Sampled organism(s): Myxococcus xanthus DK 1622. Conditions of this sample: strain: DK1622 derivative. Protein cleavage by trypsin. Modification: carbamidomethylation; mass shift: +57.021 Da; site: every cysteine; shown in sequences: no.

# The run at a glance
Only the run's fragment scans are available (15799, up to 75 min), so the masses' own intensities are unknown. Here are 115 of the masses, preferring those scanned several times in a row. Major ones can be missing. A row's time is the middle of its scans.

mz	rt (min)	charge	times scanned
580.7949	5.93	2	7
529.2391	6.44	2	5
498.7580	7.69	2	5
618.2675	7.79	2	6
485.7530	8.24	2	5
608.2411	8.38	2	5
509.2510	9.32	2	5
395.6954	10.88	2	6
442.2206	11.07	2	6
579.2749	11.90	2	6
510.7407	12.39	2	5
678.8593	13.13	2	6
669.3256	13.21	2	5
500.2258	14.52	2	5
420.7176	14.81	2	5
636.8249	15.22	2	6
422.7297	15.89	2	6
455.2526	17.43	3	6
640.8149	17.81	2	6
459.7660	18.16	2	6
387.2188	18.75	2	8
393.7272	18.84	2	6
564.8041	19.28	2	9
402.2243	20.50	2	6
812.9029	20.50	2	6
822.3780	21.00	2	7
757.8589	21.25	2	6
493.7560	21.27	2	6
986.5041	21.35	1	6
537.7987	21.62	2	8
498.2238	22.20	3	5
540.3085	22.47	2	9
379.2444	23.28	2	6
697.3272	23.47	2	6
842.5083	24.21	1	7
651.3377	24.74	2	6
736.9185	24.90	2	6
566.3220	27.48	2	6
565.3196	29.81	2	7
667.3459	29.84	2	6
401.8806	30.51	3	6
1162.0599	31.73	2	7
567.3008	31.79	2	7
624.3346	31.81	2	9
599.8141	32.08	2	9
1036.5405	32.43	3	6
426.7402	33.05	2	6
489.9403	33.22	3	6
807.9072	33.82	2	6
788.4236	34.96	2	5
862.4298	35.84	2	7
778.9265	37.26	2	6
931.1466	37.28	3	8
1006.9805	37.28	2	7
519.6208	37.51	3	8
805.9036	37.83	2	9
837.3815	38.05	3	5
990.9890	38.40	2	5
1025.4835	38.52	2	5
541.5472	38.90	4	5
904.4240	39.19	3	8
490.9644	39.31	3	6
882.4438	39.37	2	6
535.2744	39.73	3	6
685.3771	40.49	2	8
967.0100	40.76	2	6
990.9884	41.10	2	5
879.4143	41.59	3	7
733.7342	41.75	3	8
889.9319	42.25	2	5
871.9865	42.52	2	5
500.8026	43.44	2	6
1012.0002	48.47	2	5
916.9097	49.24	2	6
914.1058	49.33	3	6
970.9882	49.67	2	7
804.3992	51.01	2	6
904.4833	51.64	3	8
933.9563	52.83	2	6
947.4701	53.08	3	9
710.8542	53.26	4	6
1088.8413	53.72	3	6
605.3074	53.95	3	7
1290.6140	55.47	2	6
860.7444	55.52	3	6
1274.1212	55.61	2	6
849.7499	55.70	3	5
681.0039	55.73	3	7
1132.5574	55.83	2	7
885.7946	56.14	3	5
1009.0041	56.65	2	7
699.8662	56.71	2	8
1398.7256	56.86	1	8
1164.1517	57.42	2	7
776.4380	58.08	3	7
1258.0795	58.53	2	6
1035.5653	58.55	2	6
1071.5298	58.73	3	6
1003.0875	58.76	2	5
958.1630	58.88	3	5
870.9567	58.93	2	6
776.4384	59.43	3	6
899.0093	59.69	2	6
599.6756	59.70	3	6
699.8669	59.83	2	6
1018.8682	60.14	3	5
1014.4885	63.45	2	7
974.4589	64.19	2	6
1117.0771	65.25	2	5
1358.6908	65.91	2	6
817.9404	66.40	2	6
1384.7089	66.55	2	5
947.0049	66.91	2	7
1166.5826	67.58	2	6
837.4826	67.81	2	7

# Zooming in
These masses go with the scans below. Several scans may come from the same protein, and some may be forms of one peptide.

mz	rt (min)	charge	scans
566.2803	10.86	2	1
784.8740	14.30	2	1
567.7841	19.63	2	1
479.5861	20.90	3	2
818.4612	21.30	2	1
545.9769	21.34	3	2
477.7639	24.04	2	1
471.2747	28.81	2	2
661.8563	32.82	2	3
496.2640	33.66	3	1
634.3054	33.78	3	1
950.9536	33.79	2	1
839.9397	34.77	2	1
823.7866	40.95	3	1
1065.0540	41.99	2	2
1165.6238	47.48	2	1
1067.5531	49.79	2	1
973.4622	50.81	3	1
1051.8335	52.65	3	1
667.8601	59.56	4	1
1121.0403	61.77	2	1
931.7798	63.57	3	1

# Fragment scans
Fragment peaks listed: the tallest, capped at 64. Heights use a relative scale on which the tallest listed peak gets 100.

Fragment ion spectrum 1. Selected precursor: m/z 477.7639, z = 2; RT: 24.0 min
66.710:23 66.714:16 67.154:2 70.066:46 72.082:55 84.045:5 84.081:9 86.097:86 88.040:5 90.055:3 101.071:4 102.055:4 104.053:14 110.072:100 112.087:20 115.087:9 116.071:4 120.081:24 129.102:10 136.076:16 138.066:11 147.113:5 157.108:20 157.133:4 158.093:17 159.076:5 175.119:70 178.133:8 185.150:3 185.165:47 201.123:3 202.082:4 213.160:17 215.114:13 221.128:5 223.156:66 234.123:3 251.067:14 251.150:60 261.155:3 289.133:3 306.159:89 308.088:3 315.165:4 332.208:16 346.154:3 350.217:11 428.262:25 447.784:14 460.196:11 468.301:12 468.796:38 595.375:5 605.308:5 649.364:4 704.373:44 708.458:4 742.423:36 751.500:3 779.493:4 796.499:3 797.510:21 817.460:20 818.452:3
Peaks accounted for: y1 (175.119), y2 (306.159), y5 (605.308), y6 (704.373), y7 (817.460), b2 (251.150), b3 (350.217), b6 (649.364), y1-18 (157.108), y1-17 (158.093), y2-17 (289.133), b3-18 (332.208), a2 (223.156), int. LV-28 (185.165), int. LV (213.160), immonium V (72.082), immonium L/I (86.097), immonium D (88.040), immonium M (104.053), immonium H (110.072), immonium R-17 (112.087)
Rank 1: HLVLADMR (almost certain, 99%)
Protein: STAS domain-containing protein (MXAN_0670, Q1DEI5)

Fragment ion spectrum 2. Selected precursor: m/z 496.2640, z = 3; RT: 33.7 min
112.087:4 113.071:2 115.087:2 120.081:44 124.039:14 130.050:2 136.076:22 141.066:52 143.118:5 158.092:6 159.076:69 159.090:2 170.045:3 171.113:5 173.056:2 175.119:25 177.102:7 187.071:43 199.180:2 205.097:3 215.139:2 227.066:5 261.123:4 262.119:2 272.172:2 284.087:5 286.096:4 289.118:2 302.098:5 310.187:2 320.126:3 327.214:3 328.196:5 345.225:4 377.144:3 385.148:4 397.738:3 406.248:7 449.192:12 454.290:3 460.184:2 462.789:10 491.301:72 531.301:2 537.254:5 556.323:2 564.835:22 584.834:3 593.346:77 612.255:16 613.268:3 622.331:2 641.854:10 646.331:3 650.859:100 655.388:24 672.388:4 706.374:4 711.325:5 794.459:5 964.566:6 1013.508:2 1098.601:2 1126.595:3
Peaks accounted for: y1 (175.119), y3 (345.225), y6 (655.388), y6^2+ (328.196), y7^2+ (406.248), y8^2+ (462.789), y9^2+ (491.301), y10^2+ (564.835), y11^2+ (593.346), y12^2+ (650.859), b2 (187.071), b3 (302.098), y1-17 (158.092), y3-18 (327.214), y7-17 (794.459), y7-17^2+ (397.738), y9-17 (964.566), y10-17^2+ (556.323), y11-17^2+ (584.834), y12-18^2+ (641.854), y13-18^2+ (706.374), b3-18 (284.087), a2 (159.076), int. GL-28 (143.118), int. GL (171.113), int. DG (173.056), int. GF-28 (177.102), int. GF (205.097), int. GFG (262.119), int. DGF (320.126), int. DGFG (377.144), immonium R-17 (112.087), immonium F (120.081)
Rank 1: GEDGFGLRPNVGLR (almost certain, 99%)
Protein: TonB dependent receptor (MXAN_5023, Q1D2E5)

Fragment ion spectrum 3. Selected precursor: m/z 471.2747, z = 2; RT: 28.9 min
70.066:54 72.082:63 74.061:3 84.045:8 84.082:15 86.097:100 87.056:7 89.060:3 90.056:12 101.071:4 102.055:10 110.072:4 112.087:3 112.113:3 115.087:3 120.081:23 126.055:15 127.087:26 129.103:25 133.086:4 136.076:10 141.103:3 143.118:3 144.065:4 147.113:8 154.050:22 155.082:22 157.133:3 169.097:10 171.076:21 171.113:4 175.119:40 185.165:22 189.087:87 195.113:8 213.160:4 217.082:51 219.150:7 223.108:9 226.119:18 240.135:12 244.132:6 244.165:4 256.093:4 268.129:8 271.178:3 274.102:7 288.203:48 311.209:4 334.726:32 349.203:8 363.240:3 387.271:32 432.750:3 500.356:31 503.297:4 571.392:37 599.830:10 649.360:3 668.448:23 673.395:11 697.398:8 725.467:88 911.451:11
Peaks accounted for: y1 (175.119), y2 (288.203), y3 (387.271), y4 (500.356), y5 (571.392), y6 (668.448), y6^2+ (334.726), y7 (725.467), y7^2+ (363.240), b2 (217.082), b3 (274.102), y2-17 (271.178), b3-18 (256.093), a2 (189.087), int. GP-28 (127.087), int. PA-28 (141.103), int. GP (155.082), int. PA (169.097), int. LV-28 (185.165), int. LV (213.160), int. GPA (226.119), immonium P (70.066), immonium V (72.082), immonium E-18 (84.045), immonium L/I (86.097), immonium E (102.055), immonium R-17 (112.087)
Rank 1: SEGPALVIR (almost certain, 99%)
Protein: non-specific serine/threonine protein kinase (MXAN_3182, Q1D7I8)

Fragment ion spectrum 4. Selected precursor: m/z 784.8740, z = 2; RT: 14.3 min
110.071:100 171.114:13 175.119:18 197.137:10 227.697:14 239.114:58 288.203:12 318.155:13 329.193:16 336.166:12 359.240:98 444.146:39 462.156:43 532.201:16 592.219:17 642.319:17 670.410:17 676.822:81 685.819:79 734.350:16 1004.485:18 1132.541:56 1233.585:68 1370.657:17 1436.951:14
Peaks accounted for: y1 (175.119), y3 (329.193), y6 (642.319), y9 (1004.485), y11 (1132.541), y12 (1233.585), y13 (1370.657), y13^2+ (685.819), y14^2+ (734.350), b3 (336.166), y13-18^2+ (676.822), b3-18 (318.155), a2 (171.114), int. HT (239.114), immonium H (110.071)
Rank 1: TPHTGATNFPSEGPR (almost certain, 99%)
Protein: Carboxypeptidase Q (MXAN_0100, Q1DG40)

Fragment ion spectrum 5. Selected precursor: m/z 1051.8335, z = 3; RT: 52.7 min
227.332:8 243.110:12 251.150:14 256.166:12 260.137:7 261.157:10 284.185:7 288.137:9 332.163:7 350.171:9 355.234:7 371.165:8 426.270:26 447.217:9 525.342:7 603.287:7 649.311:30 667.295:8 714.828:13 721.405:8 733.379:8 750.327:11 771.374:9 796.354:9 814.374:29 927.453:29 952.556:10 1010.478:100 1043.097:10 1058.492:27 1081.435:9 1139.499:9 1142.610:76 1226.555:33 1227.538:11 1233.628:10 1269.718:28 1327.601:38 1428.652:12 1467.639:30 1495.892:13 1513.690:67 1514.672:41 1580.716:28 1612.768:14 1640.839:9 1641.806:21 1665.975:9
Peaks accounted for: y2 (261.157), y4 (447.217), y6 (649.311), y9 (1010.478), y10 (1139.499), y11 (1226.555), y12 (1327.601), y13 (1513.690), y14 (1612.768), b2 (251.150), b6 (667.295), b7 (814.374), b8 (927.453), b9 (1058.492), b13 (1428.652), b13^2+ (714.828), b14^2+ (771.374), b15 (1640.839), b7-18 (796.354), int. QGG (243.110), int. WT-28 (260.137), int. WT (288.137), int. QGGQ (371.165)
Rank 1: LHTEDAFLMQGGQLVWTSEPTYTTADNK (almost certain, 99%)
Protein: TonB dependent receptor (MXAN_5023, Q1D2E5)

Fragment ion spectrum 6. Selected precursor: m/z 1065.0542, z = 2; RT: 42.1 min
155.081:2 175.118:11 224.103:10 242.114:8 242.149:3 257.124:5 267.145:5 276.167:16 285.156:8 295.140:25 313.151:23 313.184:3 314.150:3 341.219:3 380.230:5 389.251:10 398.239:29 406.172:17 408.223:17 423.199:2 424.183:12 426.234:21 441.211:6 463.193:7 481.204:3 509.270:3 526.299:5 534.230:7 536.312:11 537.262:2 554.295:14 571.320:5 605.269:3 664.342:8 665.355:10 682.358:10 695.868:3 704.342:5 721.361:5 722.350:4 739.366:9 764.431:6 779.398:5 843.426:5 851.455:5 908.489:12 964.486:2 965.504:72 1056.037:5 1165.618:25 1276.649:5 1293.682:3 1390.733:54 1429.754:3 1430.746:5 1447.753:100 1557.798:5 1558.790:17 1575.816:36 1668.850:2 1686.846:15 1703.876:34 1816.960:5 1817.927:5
Peaks accounted for: y1 (175.118), y2 (276.167), y3 (389.251), y4 (536.312), y5 (665.355), y6 (764.431), y7 (851.455), y8 (908.489), y9 (965.504), y11 (1165.618), y12 (1293.682), y13 (1390.733), y13^2+ (695.868), y14 (1447.753), y15 (1575.816), y16 (1703.876), y17 (1816.960), b2 (155.081), b3 (242.114), b4 (313.151), b5 (426.234), b6 (554.295), b7 (682.358), b8 (739.366), b10 (964.486), y12-17 (1276.649), y14-18 (1429.754), y14-17 (1430.746), y15-18 (1557.798), y15-17 (1558.790), y15-18^2+ (779.398), y16-17 (1686.846), y16-18^2+ (843.426), b3-18 (224.103), b4-18 (295.140), b5-18 (408.223), b6-17 (537.262), b7-18 (664.342), b8-18 (721.361), b8-17 (722.350), a4 (285.156), a5 (398.239), a6 (526.299), precursor-18^2+ (1056.037), int. IQ (242.149), int. QQ (257.124), int. AIQ (313.184)
Rank 1: GPSAIQQGPQTVGGSVEFITR (almost certain, 99%)
Protein: TonB dependent receptor (MXAN_5023, Q1D2E5)

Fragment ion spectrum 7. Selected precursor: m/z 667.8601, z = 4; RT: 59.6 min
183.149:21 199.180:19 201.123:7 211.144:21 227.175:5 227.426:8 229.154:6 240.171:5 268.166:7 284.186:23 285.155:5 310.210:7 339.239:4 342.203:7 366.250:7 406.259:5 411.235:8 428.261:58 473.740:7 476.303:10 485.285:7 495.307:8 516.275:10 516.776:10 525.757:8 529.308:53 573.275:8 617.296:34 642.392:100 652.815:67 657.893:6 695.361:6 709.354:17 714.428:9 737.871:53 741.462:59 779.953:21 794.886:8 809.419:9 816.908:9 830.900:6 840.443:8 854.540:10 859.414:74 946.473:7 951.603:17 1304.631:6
Peaks accounted for: y4 (428.261), y5 (529.308), y6 (642.392), y7 (741.462), y8 (854.540), y9 (951.603), y9^2+ (476.303), b8 (809.419), b9 (946.473), b9^2+ (473.740), b12^2+ (617.296), b13 (1304.631), b13^2+ (652.815), b14^2+ (709.354), b15^2+ (737.871), b16^2+ (830.900), b17^2+ (859.414), b17^3+ (573.275), y4-17 (411.235), int. PL-28 (183.149), int. PL (211.144), int. GPL (268.166), int. PLV (310.210)
Rank 1: DSTHALALHATDAIGWGPLVLTPGVR (about even, 50%) / DSTHAIALHATDAIGWGPLVLTPGVR (about even, 50%)
Protein: TonB dependent receptor (MXAN_5023, Q1D2E5)

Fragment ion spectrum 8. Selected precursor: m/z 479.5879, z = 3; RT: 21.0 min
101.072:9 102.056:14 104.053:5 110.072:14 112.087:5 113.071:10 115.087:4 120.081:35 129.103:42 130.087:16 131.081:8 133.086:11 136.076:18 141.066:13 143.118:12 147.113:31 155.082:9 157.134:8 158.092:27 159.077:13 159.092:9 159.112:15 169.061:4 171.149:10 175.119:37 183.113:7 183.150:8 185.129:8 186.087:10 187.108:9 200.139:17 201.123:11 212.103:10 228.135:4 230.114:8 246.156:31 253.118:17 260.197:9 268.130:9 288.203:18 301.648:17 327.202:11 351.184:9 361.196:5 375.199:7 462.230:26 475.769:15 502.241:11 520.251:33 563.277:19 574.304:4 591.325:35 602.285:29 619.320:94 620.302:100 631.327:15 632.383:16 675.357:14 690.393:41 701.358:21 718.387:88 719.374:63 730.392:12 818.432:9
Peaks accounted for: y1 (175.119), y2 (246.156), y3 (375.199), y4 (462.230), y5 (563.277), y6 (620.302), y7 (719.374), y8 (818.432), b4 (520.251), b5 (619.320), b6 (718.387), y1-17 (158.092), b4-18 (502.241), b5-17^2+ (301.648), b6-17 (701.358), b6-17^2+ (351.184), a5 (591.325), a6 (690.393), int. GT-28 (131.081), int. GT-18 (141.066), int. GT (159.077), int. SV-28 (159.112), int. SV (187.108), immonium E (102.056), immonium R-17 (112.087), immonium F (120.081)
Rank 1: RFESVVVGTSEAR (almost certain, 99%)
Protein: TonB dependent receptor (MXAN_5023, Q1D2E5)

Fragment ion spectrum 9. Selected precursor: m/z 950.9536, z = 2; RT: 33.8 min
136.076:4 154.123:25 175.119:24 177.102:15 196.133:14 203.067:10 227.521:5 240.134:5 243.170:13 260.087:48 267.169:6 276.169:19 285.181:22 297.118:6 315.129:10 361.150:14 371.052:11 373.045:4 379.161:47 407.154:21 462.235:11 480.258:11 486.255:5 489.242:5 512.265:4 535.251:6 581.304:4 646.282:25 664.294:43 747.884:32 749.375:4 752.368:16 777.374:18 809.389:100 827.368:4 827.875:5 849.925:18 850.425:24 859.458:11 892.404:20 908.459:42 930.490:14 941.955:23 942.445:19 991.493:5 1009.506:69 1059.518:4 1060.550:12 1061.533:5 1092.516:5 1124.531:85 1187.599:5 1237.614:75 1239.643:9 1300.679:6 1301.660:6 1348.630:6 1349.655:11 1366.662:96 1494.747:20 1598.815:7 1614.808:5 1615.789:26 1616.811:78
Peaks accounted for: y1 (175.119), y2 (276.169), y4 (480.258), y5 (581.304), y7 (752.368), y8 (809.389), y9 (908.459), y10 (1009.506), y11 (1124.531), y12 (1237.614), y13 (1366.662), y14 (1494.747), y14^2+ (747.884), y16^2+ (849.925), b2 (203.067), b3 (260.087), b4 (407.154), b5 (535.251), b6 (664.294), b7 (777.374), b8 (892.404), b10 (1092.516), y10-18 (991.493), b6-18 (646.282), a4 (379.161), precursor-18^2+ (941.955), precursor-17^2+ (942.445), int. GFKE (462.235), int. KELD (486.255), y16^2+ M+1 (850.425)
Rank 1: SDGFKELDTVGGNTGFTR (almost certain, 99%)
Protein: TonB dependent receptor (MXAN_5023, Q1D2E5)

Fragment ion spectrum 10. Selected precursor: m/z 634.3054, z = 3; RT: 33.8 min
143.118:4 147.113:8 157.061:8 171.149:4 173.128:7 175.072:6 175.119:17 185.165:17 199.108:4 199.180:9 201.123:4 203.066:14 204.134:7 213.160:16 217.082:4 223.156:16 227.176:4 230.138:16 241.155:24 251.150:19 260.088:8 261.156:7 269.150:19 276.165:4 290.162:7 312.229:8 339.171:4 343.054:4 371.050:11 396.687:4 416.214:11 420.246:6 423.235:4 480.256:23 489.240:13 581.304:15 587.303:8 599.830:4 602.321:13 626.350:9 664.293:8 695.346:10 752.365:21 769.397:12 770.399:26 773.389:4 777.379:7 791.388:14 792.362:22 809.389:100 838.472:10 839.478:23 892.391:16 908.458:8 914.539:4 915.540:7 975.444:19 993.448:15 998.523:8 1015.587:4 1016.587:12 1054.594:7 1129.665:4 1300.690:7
Same neutral mass as scan 9, in a different charge state and at about the same time. Recurring here: scan 9's b7, y1, y2, y4, y5, y7, y8 and y9.
Peaks accounted for: y1 (175.119), y2 (276.165), y3 (423.235), y4 (480.256), y5 (581.304), y6 (695.346), y7 (752.365), y8 (809.389), y9 (908.458), b2 (203.066), b3 (260.088), b6 (664.293), b7 (777.379), b9 (993.448), y6-18^2+ (339.171), y8-17 (792.362), y8-17^2+ (396.687), b9-18 (975.444), a2 (175.072), int. TV-28 (173.128), int. TV (201.123), int. DT (217.082)
Rank 1: SDGFKELDTVGGNTGFTR (almost certain, 99%)
Protein: TonB dependent receptor (MXAN_5023, Q1D2E5)

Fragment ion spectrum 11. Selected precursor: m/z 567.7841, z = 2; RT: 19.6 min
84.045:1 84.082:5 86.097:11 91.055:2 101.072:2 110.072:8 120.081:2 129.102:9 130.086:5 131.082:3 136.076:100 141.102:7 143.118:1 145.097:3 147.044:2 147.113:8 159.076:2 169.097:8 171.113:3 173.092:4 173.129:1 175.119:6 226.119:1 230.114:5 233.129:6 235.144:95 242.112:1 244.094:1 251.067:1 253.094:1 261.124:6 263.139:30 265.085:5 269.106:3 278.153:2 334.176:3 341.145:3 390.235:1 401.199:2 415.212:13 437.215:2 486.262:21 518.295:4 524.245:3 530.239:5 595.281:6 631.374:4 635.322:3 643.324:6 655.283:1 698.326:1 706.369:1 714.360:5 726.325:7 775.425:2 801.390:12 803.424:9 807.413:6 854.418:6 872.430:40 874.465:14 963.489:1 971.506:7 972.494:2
Peaks accounted for: y1 (147.113), y2 (278.153), y3 (415.212), y4 (530.239), y5 (643.324), y6 (714.360), y7 (801.390), y7^2+ (401.199), y8 (872.430), y9 (971.506), b2 (263.139), b3 (334.176), y1-18 (129.102), y1-17 (130.086), y2-17 (261.124), y8-18 (854.418), a2 (235.144), int. AS-28 (131.082), int. VA-28 (143.118), int. AS (159.076), int. VA (171.113), int. ASA (230.114), int. DH (253.094), int. HM (269.106), int. ALDH (437.215), immonium K-17 (84.082), immonium L/I (86.097), immonium H (110.072), immonium Y (136.076)
Rank 1: YVASALDHMK (almost certain, 99%)
Protein: TonB dependent receptor (MXAN_5023, Q1D2E5)

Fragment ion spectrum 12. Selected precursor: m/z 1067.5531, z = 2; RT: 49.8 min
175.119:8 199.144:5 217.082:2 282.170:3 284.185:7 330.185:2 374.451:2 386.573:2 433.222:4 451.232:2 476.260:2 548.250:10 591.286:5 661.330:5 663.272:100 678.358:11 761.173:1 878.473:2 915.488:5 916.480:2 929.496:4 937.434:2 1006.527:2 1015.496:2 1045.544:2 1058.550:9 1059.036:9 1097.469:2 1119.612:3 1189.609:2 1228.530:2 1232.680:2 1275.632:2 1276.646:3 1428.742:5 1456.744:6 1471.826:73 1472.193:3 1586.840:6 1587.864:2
Peaks accounted for: y1 (175.119), y6 (678.358), y8 (878.473), y9 (1006.527), y10 (1119.612), y11 (1232.680), y14 (1471.826), y15 (1586.840), y17^2+ (929.496), b3 (433.222), b4 (548.250), b5 (663.272), b9 (1015.496), b13 (1456.744), y6-17 (661.330), a13 (1428.742), precursor-18^2+ (1058.550), precursor-17^2+ (1059.036)
Rank 1: FERDDPAAILQTVPGVYSR (almost certain, 99%)
Protein: TonB dependent receptor (MXAN_5023, Q1D2E5)

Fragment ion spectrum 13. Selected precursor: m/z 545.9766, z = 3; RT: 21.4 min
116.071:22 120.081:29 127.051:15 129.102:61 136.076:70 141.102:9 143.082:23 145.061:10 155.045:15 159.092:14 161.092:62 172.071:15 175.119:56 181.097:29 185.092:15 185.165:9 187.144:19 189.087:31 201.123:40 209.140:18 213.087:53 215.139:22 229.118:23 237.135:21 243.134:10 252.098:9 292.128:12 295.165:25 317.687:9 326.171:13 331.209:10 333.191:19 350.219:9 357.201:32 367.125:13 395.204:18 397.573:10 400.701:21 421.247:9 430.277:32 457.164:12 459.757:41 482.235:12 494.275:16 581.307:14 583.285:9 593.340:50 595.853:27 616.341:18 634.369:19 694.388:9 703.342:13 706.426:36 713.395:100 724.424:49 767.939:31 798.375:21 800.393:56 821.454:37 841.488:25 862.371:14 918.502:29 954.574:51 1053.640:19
Peaks accounted for: y1 (175.119), y5 (616.341), y6 (713.395), y6^2+ (357.201), y7 (841.488), y7^2+ (421.247), y8 (954.574), y9 (1053.640), y10^2+ (595.853), y13^2+ (724.424), y14^2+ (767.939), b2 (189.087), b6 (583.285), a2 (161.092), int. IHV (350.219), int. GSIH (395.204)
Rank 1: TSGSIHVLKPAQLER (almost certain, 99%)
Protein: TonB dependent receptor (MXAN_5023, Q1D2E5)

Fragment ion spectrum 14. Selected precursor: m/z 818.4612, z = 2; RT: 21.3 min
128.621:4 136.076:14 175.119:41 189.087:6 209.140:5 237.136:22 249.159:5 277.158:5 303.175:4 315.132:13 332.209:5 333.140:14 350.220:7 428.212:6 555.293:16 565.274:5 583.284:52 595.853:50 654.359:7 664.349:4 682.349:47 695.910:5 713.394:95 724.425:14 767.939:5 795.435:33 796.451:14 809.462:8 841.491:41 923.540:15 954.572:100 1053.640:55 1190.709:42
The same neutral mass as scan 13, in a different charge state and at about the same time. Recurring here: that scan's y1, y6, y7, y8, y9, y10^2+, y13^2+ and y14^2+.
Peaks accounted for: y1 (175.119), y6 (713.394), y7 (841.491), y8 (954.572), y9 (1053.640), y10 (1190.709), y10^2+ (595.853), y12^2+ (695.910), y13^2+ (724.425), y14^2+ (767.939), b2 (189.087), b4 (333.140), b6 (583.284), b7 (682.349), b8 (795.435), b4-18 (315.132), b5-18 (428.212), b6-18 (565.274), a7 (654.359), precursor-18^2+ (809.462), int. HV-28 (209.140), int. HV (237.136), int. IHV (350.220)
Rank 1: TSGSIHVLKPAQLER (almost certain, 99%)
Protein: TonB dependent receptor (MXAN_5023, Q1D2E5)

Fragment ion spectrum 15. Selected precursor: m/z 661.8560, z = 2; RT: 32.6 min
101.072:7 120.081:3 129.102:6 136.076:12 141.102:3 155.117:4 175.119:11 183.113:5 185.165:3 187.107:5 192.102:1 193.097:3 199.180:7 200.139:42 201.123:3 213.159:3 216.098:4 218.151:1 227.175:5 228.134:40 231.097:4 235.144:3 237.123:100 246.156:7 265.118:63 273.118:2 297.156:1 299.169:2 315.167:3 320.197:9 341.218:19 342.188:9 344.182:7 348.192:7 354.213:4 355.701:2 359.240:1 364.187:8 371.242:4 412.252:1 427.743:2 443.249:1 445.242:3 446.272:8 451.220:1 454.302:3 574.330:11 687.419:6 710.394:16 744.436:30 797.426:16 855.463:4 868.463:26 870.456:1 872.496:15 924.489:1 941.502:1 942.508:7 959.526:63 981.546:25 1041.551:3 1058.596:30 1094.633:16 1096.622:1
Peaks accounted for: y1 (175.119), y2 (246.156), y3 (359.240), y4 (446.272), y5 (574.330), y6 (687.419), y7 (744.436), y8 (872.496), y9 (959.526), y10 (1058.596), b2 (265.118), b3 (364.187), b4 (451.220), y8-17 (855.463), y8-18^2+ (427.743), y9-17 (942.508), a2 (237.123), int. SI-18 (183.113), int. VS (187.107), int. SI (201.123), int. SQ (216.098), int. SQG (273.118), int. VSQ-18 (297.156), int. QGL (299.169), int. VSQ (315.167), immonium Q (101.072), immonium Y (136.076)
Rank 1: TYVSQGLQSIAR (almost certain, 99%)
Protein: TonB dependent receptor (MXAN_5023, Q1D2E5)
Apparently also in the isolation window: NIIIASPNGAPVR/2 at m/z 661.38, with b2 (228.134), b3 (341.218), y3 (371.242), b4 (454.302), y7 (710.394), y8 (797.426), y9 (868.463), y10 (981.546), y11 (1094.633)

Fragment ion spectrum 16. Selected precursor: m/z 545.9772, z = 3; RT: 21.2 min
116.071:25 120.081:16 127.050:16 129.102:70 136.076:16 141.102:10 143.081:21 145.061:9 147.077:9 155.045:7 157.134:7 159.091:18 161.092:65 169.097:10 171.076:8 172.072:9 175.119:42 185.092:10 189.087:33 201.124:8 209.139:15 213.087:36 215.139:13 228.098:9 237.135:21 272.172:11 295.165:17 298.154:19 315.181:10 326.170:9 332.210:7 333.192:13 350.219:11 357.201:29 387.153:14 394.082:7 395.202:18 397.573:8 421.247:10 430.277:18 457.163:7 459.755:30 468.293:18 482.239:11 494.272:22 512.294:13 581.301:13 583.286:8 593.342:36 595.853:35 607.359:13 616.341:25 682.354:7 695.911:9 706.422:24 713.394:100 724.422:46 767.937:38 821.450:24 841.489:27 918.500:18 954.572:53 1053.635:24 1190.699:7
Same precursor as scan 13 and at about the same time. Shared peaks include that scan's y6^2+, y7, y7^2+, y8, y9, y10^2+, y13^2+ and y14^2+.
Peaks accounted for: y1 (175.119), y5 (616.341), y6 (713.394), y6^2+ (357.201), y7 (841.489), y7^2+ (421.247), y8 (954.572), y9 (1053.635), y10 (1190.699), y10^2+ (595.853), y12^2+ (695.911), y13^2+ (724.422), y14^2+ (767.937), y14^3+ (512.294), b2 (189.087), b6 (583.286), b7 (682.354), b2-18 (171.076), b3-18 (228.098), a2 (161.092), int. SG-18 (127.050), int. PA-28 (141.102), int. SG (145.061), int. PA (169.097), int. SI (201.124), int. HV-28 (209.139), int. HV (237.135), int. IHV (350.219), int. GSIH (395.202)
Rank 1: TSGSIHVLKPAQLER (almost certain, 99%)
Protein: TonB dependent receptor (MXAN_5023, Q1D2E5)

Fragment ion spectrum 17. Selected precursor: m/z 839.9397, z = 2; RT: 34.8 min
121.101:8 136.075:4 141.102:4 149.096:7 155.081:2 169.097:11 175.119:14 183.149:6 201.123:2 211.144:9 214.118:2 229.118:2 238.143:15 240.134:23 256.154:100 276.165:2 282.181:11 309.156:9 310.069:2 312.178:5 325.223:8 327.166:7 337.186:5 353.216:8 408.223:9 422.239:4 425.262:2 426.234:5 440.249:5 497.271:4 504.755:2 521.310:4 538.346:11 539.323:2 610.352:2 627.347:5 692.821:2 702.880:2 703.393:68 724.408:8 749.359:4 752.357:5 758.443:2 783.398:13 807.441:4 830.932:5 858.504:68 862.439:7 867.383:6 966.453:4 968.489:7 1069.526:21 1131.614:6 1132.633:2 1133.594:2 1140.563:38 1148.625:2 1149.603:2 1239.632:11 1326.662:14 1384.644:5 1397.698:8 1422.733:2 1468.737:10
Peaks accounted for: y1 (175.119), y2 (312.178), y3 (425.262), y4 (538.346), y6 (724.408), y9 (1069.526), y10 (1140.563), y11 (1239.632), y12 (1326.662), y13 (1397.698), y14 (1468.737), y15^2+ (783.398), b2 (211.144), b3 (282.181), b4 (353.216), b5 (440.249), b6 (539.323), b7 (610.352), b5-18 (422.239), b6-18 (521.310), a2 (183.149), a4 (325.223), precursor-18^2+ (830.932), int. PAA (240.134), int. PAAS (327.166), int. PAASV (426.234), int. PAASVA (497.271)
Rank 1: IPAASVATEDADLLHR (almost certain, 99%)
Protein: Carboxypeptidase Q (MXAN_0100, Q1DG40)

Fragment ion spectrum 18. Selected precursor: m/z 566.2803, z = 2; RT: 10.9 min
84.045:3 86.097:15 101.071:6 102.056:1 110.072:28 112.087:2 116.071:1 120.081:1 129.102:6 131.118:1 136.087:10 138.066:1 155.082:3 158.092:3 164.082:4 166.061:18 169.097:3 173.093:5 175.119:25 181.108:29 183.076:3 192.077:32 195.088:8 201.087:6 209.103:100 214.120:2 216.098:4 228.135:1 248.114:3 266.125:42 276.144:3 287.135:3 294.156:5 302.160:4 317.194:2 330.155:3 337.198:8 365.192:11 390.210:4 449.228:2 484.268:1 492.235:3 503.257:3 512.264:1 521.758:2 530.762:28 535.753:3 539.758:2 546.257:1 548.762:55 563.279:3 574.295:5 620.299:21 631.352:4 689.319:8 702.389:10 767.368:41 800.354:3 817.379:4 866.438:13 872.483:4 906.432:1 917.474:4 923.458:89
Peaks accounted for: y1 (175.119), y5 (563.279), y6 (620.299), y7 (767.368), y8 (866.438), y9 (923.458), y10^2+ (530.762), b2 (209.103), b3 (266.125), b4 (365.192), b5 (512.264), y1-17 (158.092), y2-17 (287.135), y5-17 (546.257), y9-17 (906.432), y10-18^2+ (521.758), b3-18 (248.114), a2 (181.108), a4 (337.198), a5 (484.268), int. HG (195.088), int. GAS (216.098), int. HGV (294.156), immonium E-18 (84.045), immonium E (102.056), immonium H (110.072), immonium R-17 (112.087), immonium F (120.081)
Rank 1: AHGVFGASTER (almost certain, 99%)
Protein: TonB dependent receptor (MXAN_5023, Q1D2E5)

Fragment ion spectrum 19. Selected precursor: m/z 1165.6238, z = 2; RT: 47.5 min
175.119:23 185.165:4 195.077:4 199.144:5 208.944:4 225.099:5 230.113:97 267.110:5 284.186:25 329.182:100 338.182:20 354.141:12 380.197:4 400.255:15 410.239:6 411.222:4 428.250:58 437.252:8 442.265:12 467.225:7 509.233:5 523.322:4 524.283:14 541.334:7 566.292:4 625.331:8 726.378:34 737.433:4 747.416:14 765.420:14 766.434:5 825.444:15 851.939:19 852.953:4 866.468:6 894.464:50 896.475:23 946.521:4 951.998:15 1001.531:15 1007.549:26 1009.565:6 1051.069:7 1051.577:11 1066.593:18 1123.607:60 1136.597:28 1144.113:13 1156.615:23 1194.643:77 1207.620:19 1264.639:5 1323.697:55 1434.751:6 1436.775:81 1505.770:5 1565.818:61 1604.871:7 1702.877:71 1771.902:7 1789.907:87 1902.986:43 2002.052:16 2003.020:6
Peaks accounted for: y1 (175.119), y2 (338.182), y3 (437.252), y4 (524.283), y5 (625.331), y6 (726.378), y7 (825.444), y8 (896.475), y9 (1009.565), y10 (1066.593), y11 (1123.607), y12 (1194.643), y13 (1323.697), y14 (1436.775), y15 (1565.818), y16 (1702.877), y16^2+ (851.939), y17 (1789.907), y18 (1902.986), y18^2+ (951.998), y19 (2002.052), y19^2+ (1001.531), y20^2+ (1051.069), b2 (230.113), b3 (329.182), b4 (428.250), b5 (541.334), b7 (765.420), b8 (894.464), b9 (1007.549), b10 (1136.597), b11 (1207.620), b12 (1264.639), b14 (1434.751), b16 (1604.871), y17-18 (1771.902), b4-18 (410.239), b4-17 (411.222), b5-18 (523.322), b7-18 (747.416), a4 (400.255), a7 (737.433), a8 (866.468), precursor-18^2+ (1156.615), int. VV (199.144), int. SH (225.099), int. HE (267.110), int. SHE (354.141), int. LSHE (467.225), int. HELE (509.233), y20^2+ M+1 (1051.577)
Rank 1: TQVVLSHELEAGGLAVTTSVYR (almost certain, 99%)
Protein: TonB dependent receptor (MXAN_5023, Q1D2E5)

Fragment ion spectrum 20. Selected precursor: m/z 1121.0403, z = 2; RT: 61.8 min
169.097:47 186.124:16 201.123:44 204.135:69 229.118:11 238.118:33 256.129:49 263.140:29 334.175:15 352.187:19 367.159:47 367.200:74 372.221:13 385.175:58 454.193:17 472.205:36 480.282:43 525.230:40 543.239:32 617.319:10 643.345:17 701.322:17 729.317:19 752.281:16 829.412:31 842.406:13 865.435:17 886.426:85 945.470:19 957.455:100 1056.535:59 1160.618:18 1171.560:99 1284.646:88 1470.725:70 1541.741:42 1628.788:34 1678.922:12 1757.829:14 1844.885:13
Peaks accounted for: y2 (204.135), y3 (367.200), y4 (480.282), y5 (643.345), y7 (829.412), y8 (886.426), y9 (957.455), y10 (1056.535), y11 (1171.560), y12 (1284.646), y13 (1470.725), y14 (1541.741), y15 (1628.788), y16 (1757.829), y17 (1844.885), b2 (229.118), y2-18 (186.124), a2 (201.123), int. PA (169.097), int. PAS-18 (238.118), int. PAS (256.129), int. LYG (334.175), int. PASES (472.205), int. PASESA (543.239)
Rank 1: DIPASESAWLDVAGGEYLYGK (almost certain, 99%)
Protein: TonB dependent receptor (MXAN_5023, Q1D2E5)

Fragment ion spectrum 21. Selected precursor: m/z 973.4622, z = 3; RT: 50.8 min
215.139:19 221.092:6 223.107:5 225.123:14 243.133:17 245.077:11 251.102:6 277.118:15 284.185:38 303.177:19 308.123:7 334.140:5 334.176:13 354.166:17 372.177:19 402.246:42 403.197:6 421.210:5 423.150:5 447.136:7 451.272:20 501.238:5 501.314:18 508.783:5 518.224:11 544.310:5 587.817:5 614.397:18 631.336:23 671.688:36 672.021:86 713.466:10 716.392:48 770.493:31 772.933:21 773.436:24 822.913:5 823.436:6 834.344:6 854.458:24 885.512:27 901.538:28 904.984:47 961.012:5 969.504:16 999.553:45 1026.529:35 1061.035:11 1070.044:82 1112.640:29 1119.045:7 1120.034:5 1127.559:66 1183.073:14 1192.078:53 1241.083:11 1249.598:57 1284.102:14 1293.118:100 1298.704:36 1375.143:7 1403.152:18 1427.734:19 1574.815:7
Peaks accounted for: y8 (901.538), y8^2+ (451.272), y9^2+ (508.783), y10^2+ (544.310), y11^2+ (587.817), y12^2+ (631.336), y14^2+ (716.392), y15^2+ (772.933), y16^2+ (854.458), y17^2+ (904.984), y18^2+ (969.504), y19^2+ (1026.529), y20^2+ (1070.044), y21^2+ (1127.559), y22^2+ (1192.078), y23^2+ (1249.598), y24^2+ (1293.118), y26^2+ (1403.152), b3 (334.176), b4 (421.210), y9-17 (999.553), y20-18^2+ (1061.035), y21-17^2+ (1119.045), y22-18^2+ (1183.073), y23-17^2+ (1241.083), y24-18^2+ (1284.102), b4-18 (403.197), b5-18 (518.224), int. GY (221.092), int. YS-28 (223.107), int. DE (245.077), int. YS (251.102), int. GYS (308.123), int. ADF (334.140), int. GYSD (423.150), int. SDED (447.136), y15^2+ M+1 (773.436)
Rank 1: LGYSDEDSNETYLGLSSADFAAAPLRR (almost certain, 99%)
Protein: TonB dependent receptor (MXAN_5023, Q1D2E5)

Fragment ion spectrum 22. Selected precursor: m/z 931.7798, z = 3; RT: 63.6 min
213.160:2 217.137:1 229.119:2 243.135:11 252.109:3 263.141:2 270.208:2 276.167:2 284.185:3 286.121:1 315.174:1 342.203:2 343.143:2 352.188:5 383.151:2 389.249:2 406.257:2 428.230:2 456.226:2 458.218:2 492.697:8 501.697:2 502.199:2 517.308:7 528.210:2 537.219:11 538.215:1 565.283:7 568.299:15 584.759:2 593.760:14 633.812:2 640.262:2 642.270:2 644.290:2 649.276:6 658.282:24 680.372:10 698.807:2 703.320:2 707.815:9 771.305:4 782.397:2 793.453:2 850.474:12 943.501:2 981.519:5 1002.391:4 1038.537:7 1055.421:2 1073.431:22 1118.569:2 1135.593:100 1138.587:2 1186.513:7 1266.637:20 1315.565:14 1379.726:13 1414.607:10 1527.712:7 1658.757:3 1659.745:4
Peaks accounted for: y2 (276.167), y3 (389.249), y5 (517.308), y6 (680.372), y7 (793.453), y8 (850.474), y9 (981.519), y10 (1038.537), y11 (1135.593), y11^2+ (568.299), y12 (1266.637), y12^2+ (633.812), y13 (1379.726), b2 (252.109), b3 (383.151), b6 (642.270), b7 (771.305), b10 (1002.391), b10^2+ (501.697), b11 (1073.431), b11^2+ (537.219), b12 (1186.513), b12^2+ (593.760), b13 (1315.565), b13^2+ (658.282), b14^2+ (707.815), b15 (1527.712), b16 (1658.757), y11-17 (1118.569), b10-18^2+ (492.697), b11-18 (1055.421), b11-18^2+ (528.210), b12-18^2+ (584.759), b13-18^2+ (649.276), b14-18^2+ (698.807), int. VL (213.160), int. EV (229.119), int. LE (243.135), int. MPG (286.121), int. LEV (342.203), int. PGMG (343.143), int. PGMGI (456.226)
Rank 1: NHMTGTESSGALEVLMPGMGIYGALTR (almost certain, 99%)
Protein: TonB dependent receptor (MXAN_5023, Q1D2E5)

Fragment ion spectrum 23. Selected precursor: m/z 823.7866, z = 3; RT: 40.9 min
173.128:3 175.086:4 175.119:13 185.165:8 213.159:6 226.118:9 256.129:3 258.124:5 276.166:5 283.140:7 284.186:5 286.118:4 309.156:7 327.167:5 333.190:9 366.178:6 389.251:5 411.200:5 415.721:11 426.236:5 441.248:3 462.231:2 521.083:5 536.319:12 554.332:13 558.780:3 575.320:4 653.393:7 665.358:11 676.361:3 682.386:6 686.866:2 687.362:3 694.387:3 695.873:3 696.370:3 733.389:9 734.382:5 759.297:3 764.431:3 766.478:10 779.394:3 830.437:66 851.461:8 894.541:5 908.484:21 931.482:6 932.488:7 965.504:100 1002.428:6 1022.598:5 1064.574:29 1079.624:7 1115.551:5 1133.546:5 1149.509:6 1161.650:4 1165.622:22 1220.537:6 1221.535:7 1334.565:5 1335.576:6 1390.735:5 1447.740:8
Against scan 6, the neutral mass is about 340.24 Da heavier. Recurring here: scan 6's y6, y7, y8, y9, y11, y13, y13^2+ and y14. Moved by the same mass: scan 6's b4 to 653.393 (b7 here), b5 to 766.478 (b8 here), b6 to 894.541 (b9 here), b7 to 1022.598 (b10 here), b8 to 1079.624 (b11 here).
Peaks accounted for: y1 (175.119), y2 (276.166), y3 (389.251), y4 (536.319), y5 (665.358), y6 (764.431), y7 (851.461), y7^2+ (426.236), y8 (908.484), y9 (965.504), y10 (1064.574), y11 (1165.622), y13 (1390.735), y13^2+ (695.873), y14 (1447.740), b2 (213.159), b7 (653.393), b8 (766.478), b9 (894.541), b10 (1022.598), b11 (1079.624), y13-18^2+ (686.866), y13-17^2+ (687.362), b14-18^2+ (694.387), a2 (185.165), int. PQ (226.118), int. PSA (256.129), int. QGP (283.140), int. PQT-18 (309.156), int. PQT (327.167), int. QQGP (411.200), int. AIQQ (441.248), y13^2+ M+1 (696.370)
Rank 1: VLKGPSAIQQGPQTVGGSVEFITR (almost certain, 99%)
Protein: TonB dependent receptor (MXAN_5023, Q1D2E5)

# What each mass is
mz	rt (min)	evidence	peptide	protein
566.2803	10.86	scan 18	AHGVFGASTER	TonB dependent receptor (Q1D2E5)
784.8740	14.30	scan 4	TPHTGATNFPSEGPR	Carboxypeptidase Q (Q1DG40)
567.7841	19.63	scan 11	YVASALDHMK	TonB dependent receptor (Q1D2E5)
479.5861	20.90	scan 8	RFESVVVGTSEAR	TonB dependent receptor (Q1D2E5)
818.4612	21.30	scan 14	TSGSIHVLKPAQLER	TonB dependent receptor (Q1D2E5)
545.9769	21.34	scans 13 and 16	TSGSIHVLKPAQLER	TonB dependent receptor (Q1D2E5)
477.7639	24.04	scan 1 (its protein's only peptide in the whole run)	HLVLADMR	STAS domain-containing protein (Q1DEI5) (rests on one peptide)
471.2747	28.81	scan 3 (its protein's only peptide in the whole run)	SEGPALVIR	non-specific serine/threonine protein kinase (Q1D7I8) (rests on one peptide)
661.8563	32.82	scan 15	TYVSQGLQSIAR	TonB dependent receptor (Q1D2E5)
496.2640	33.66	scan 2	GEDGFGLRPNVGLR	TonB dependent receptor (Q1D2E5)
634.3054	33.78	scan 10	SDGFKELDTVGGNTGFTR	TonB dependent receptor (Q1D2E5)
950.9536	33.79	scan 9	SDGFKELDTVGGNTGFTR	TonB dependent receptor (Q1D2E5)
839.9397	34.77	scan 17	IPAASVATEDADLLHR	Carboxypeptidase Q (Q1DG40)
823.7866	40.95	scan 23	VLKGPSAIQQGPQTVGGSVEFITR	TonB dependent receptor (Q1D2E5)
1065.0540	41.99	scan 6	GPSAIQQGPQTVGGSVEFITR	TonB dependent receptor (Q1D2E5)
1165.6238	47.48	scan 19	TQVVLSHELEAGGLAVTTSVYR	TonB dependent receptor (Q1D2E5)
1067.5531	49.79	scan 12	FERDDPAAILQTVPGVYSR	TonB dependent receptor (Q1D2E5)
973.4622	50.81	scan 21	LGYSDEDSNETYLGLSSADFAAAPLRR	TonB dependent receptor (Q1D2E5)
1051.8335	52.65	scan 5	LHTEDAFLMQGGQLVWTSEPTYTTADNK	TonB dependent receptor (Q1D2E5)
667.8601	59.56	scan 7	DSTHALALHATDAIGWGPLVLTPGVR (I or L uncertain)	TonB dependent receptor (Q1D2E5)
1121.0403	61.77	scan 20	DIPASESAWLDVAGGEYLYGK	TonB dependent receptor (Q1D2E5)
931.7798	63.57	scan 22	NHMTGTESSGALEVLMPGMGIYGALTR	TonB dependent receptor (Q1D2E5)

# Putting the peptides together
- Scans 2, 5, 6, 7, 8, 9, 10, 11, 12, 13, 14, 15, 16, 18, 19, 20, 21, 22 and 23: 16 peptides of TonB dependent receptor (MXAN_5023, Q1D2E5). These scans cover residues 108-168, 211-266, 278-295, 320-356, 360-381, 439-450, 476-529 and 539-565 of its 802 residues.
- Scans 4 and 17: 2 peptides of Carboxypeptidase Q (MXAN_0100, Q1DG40). These scans cover residues 220-250 of its 501 residues.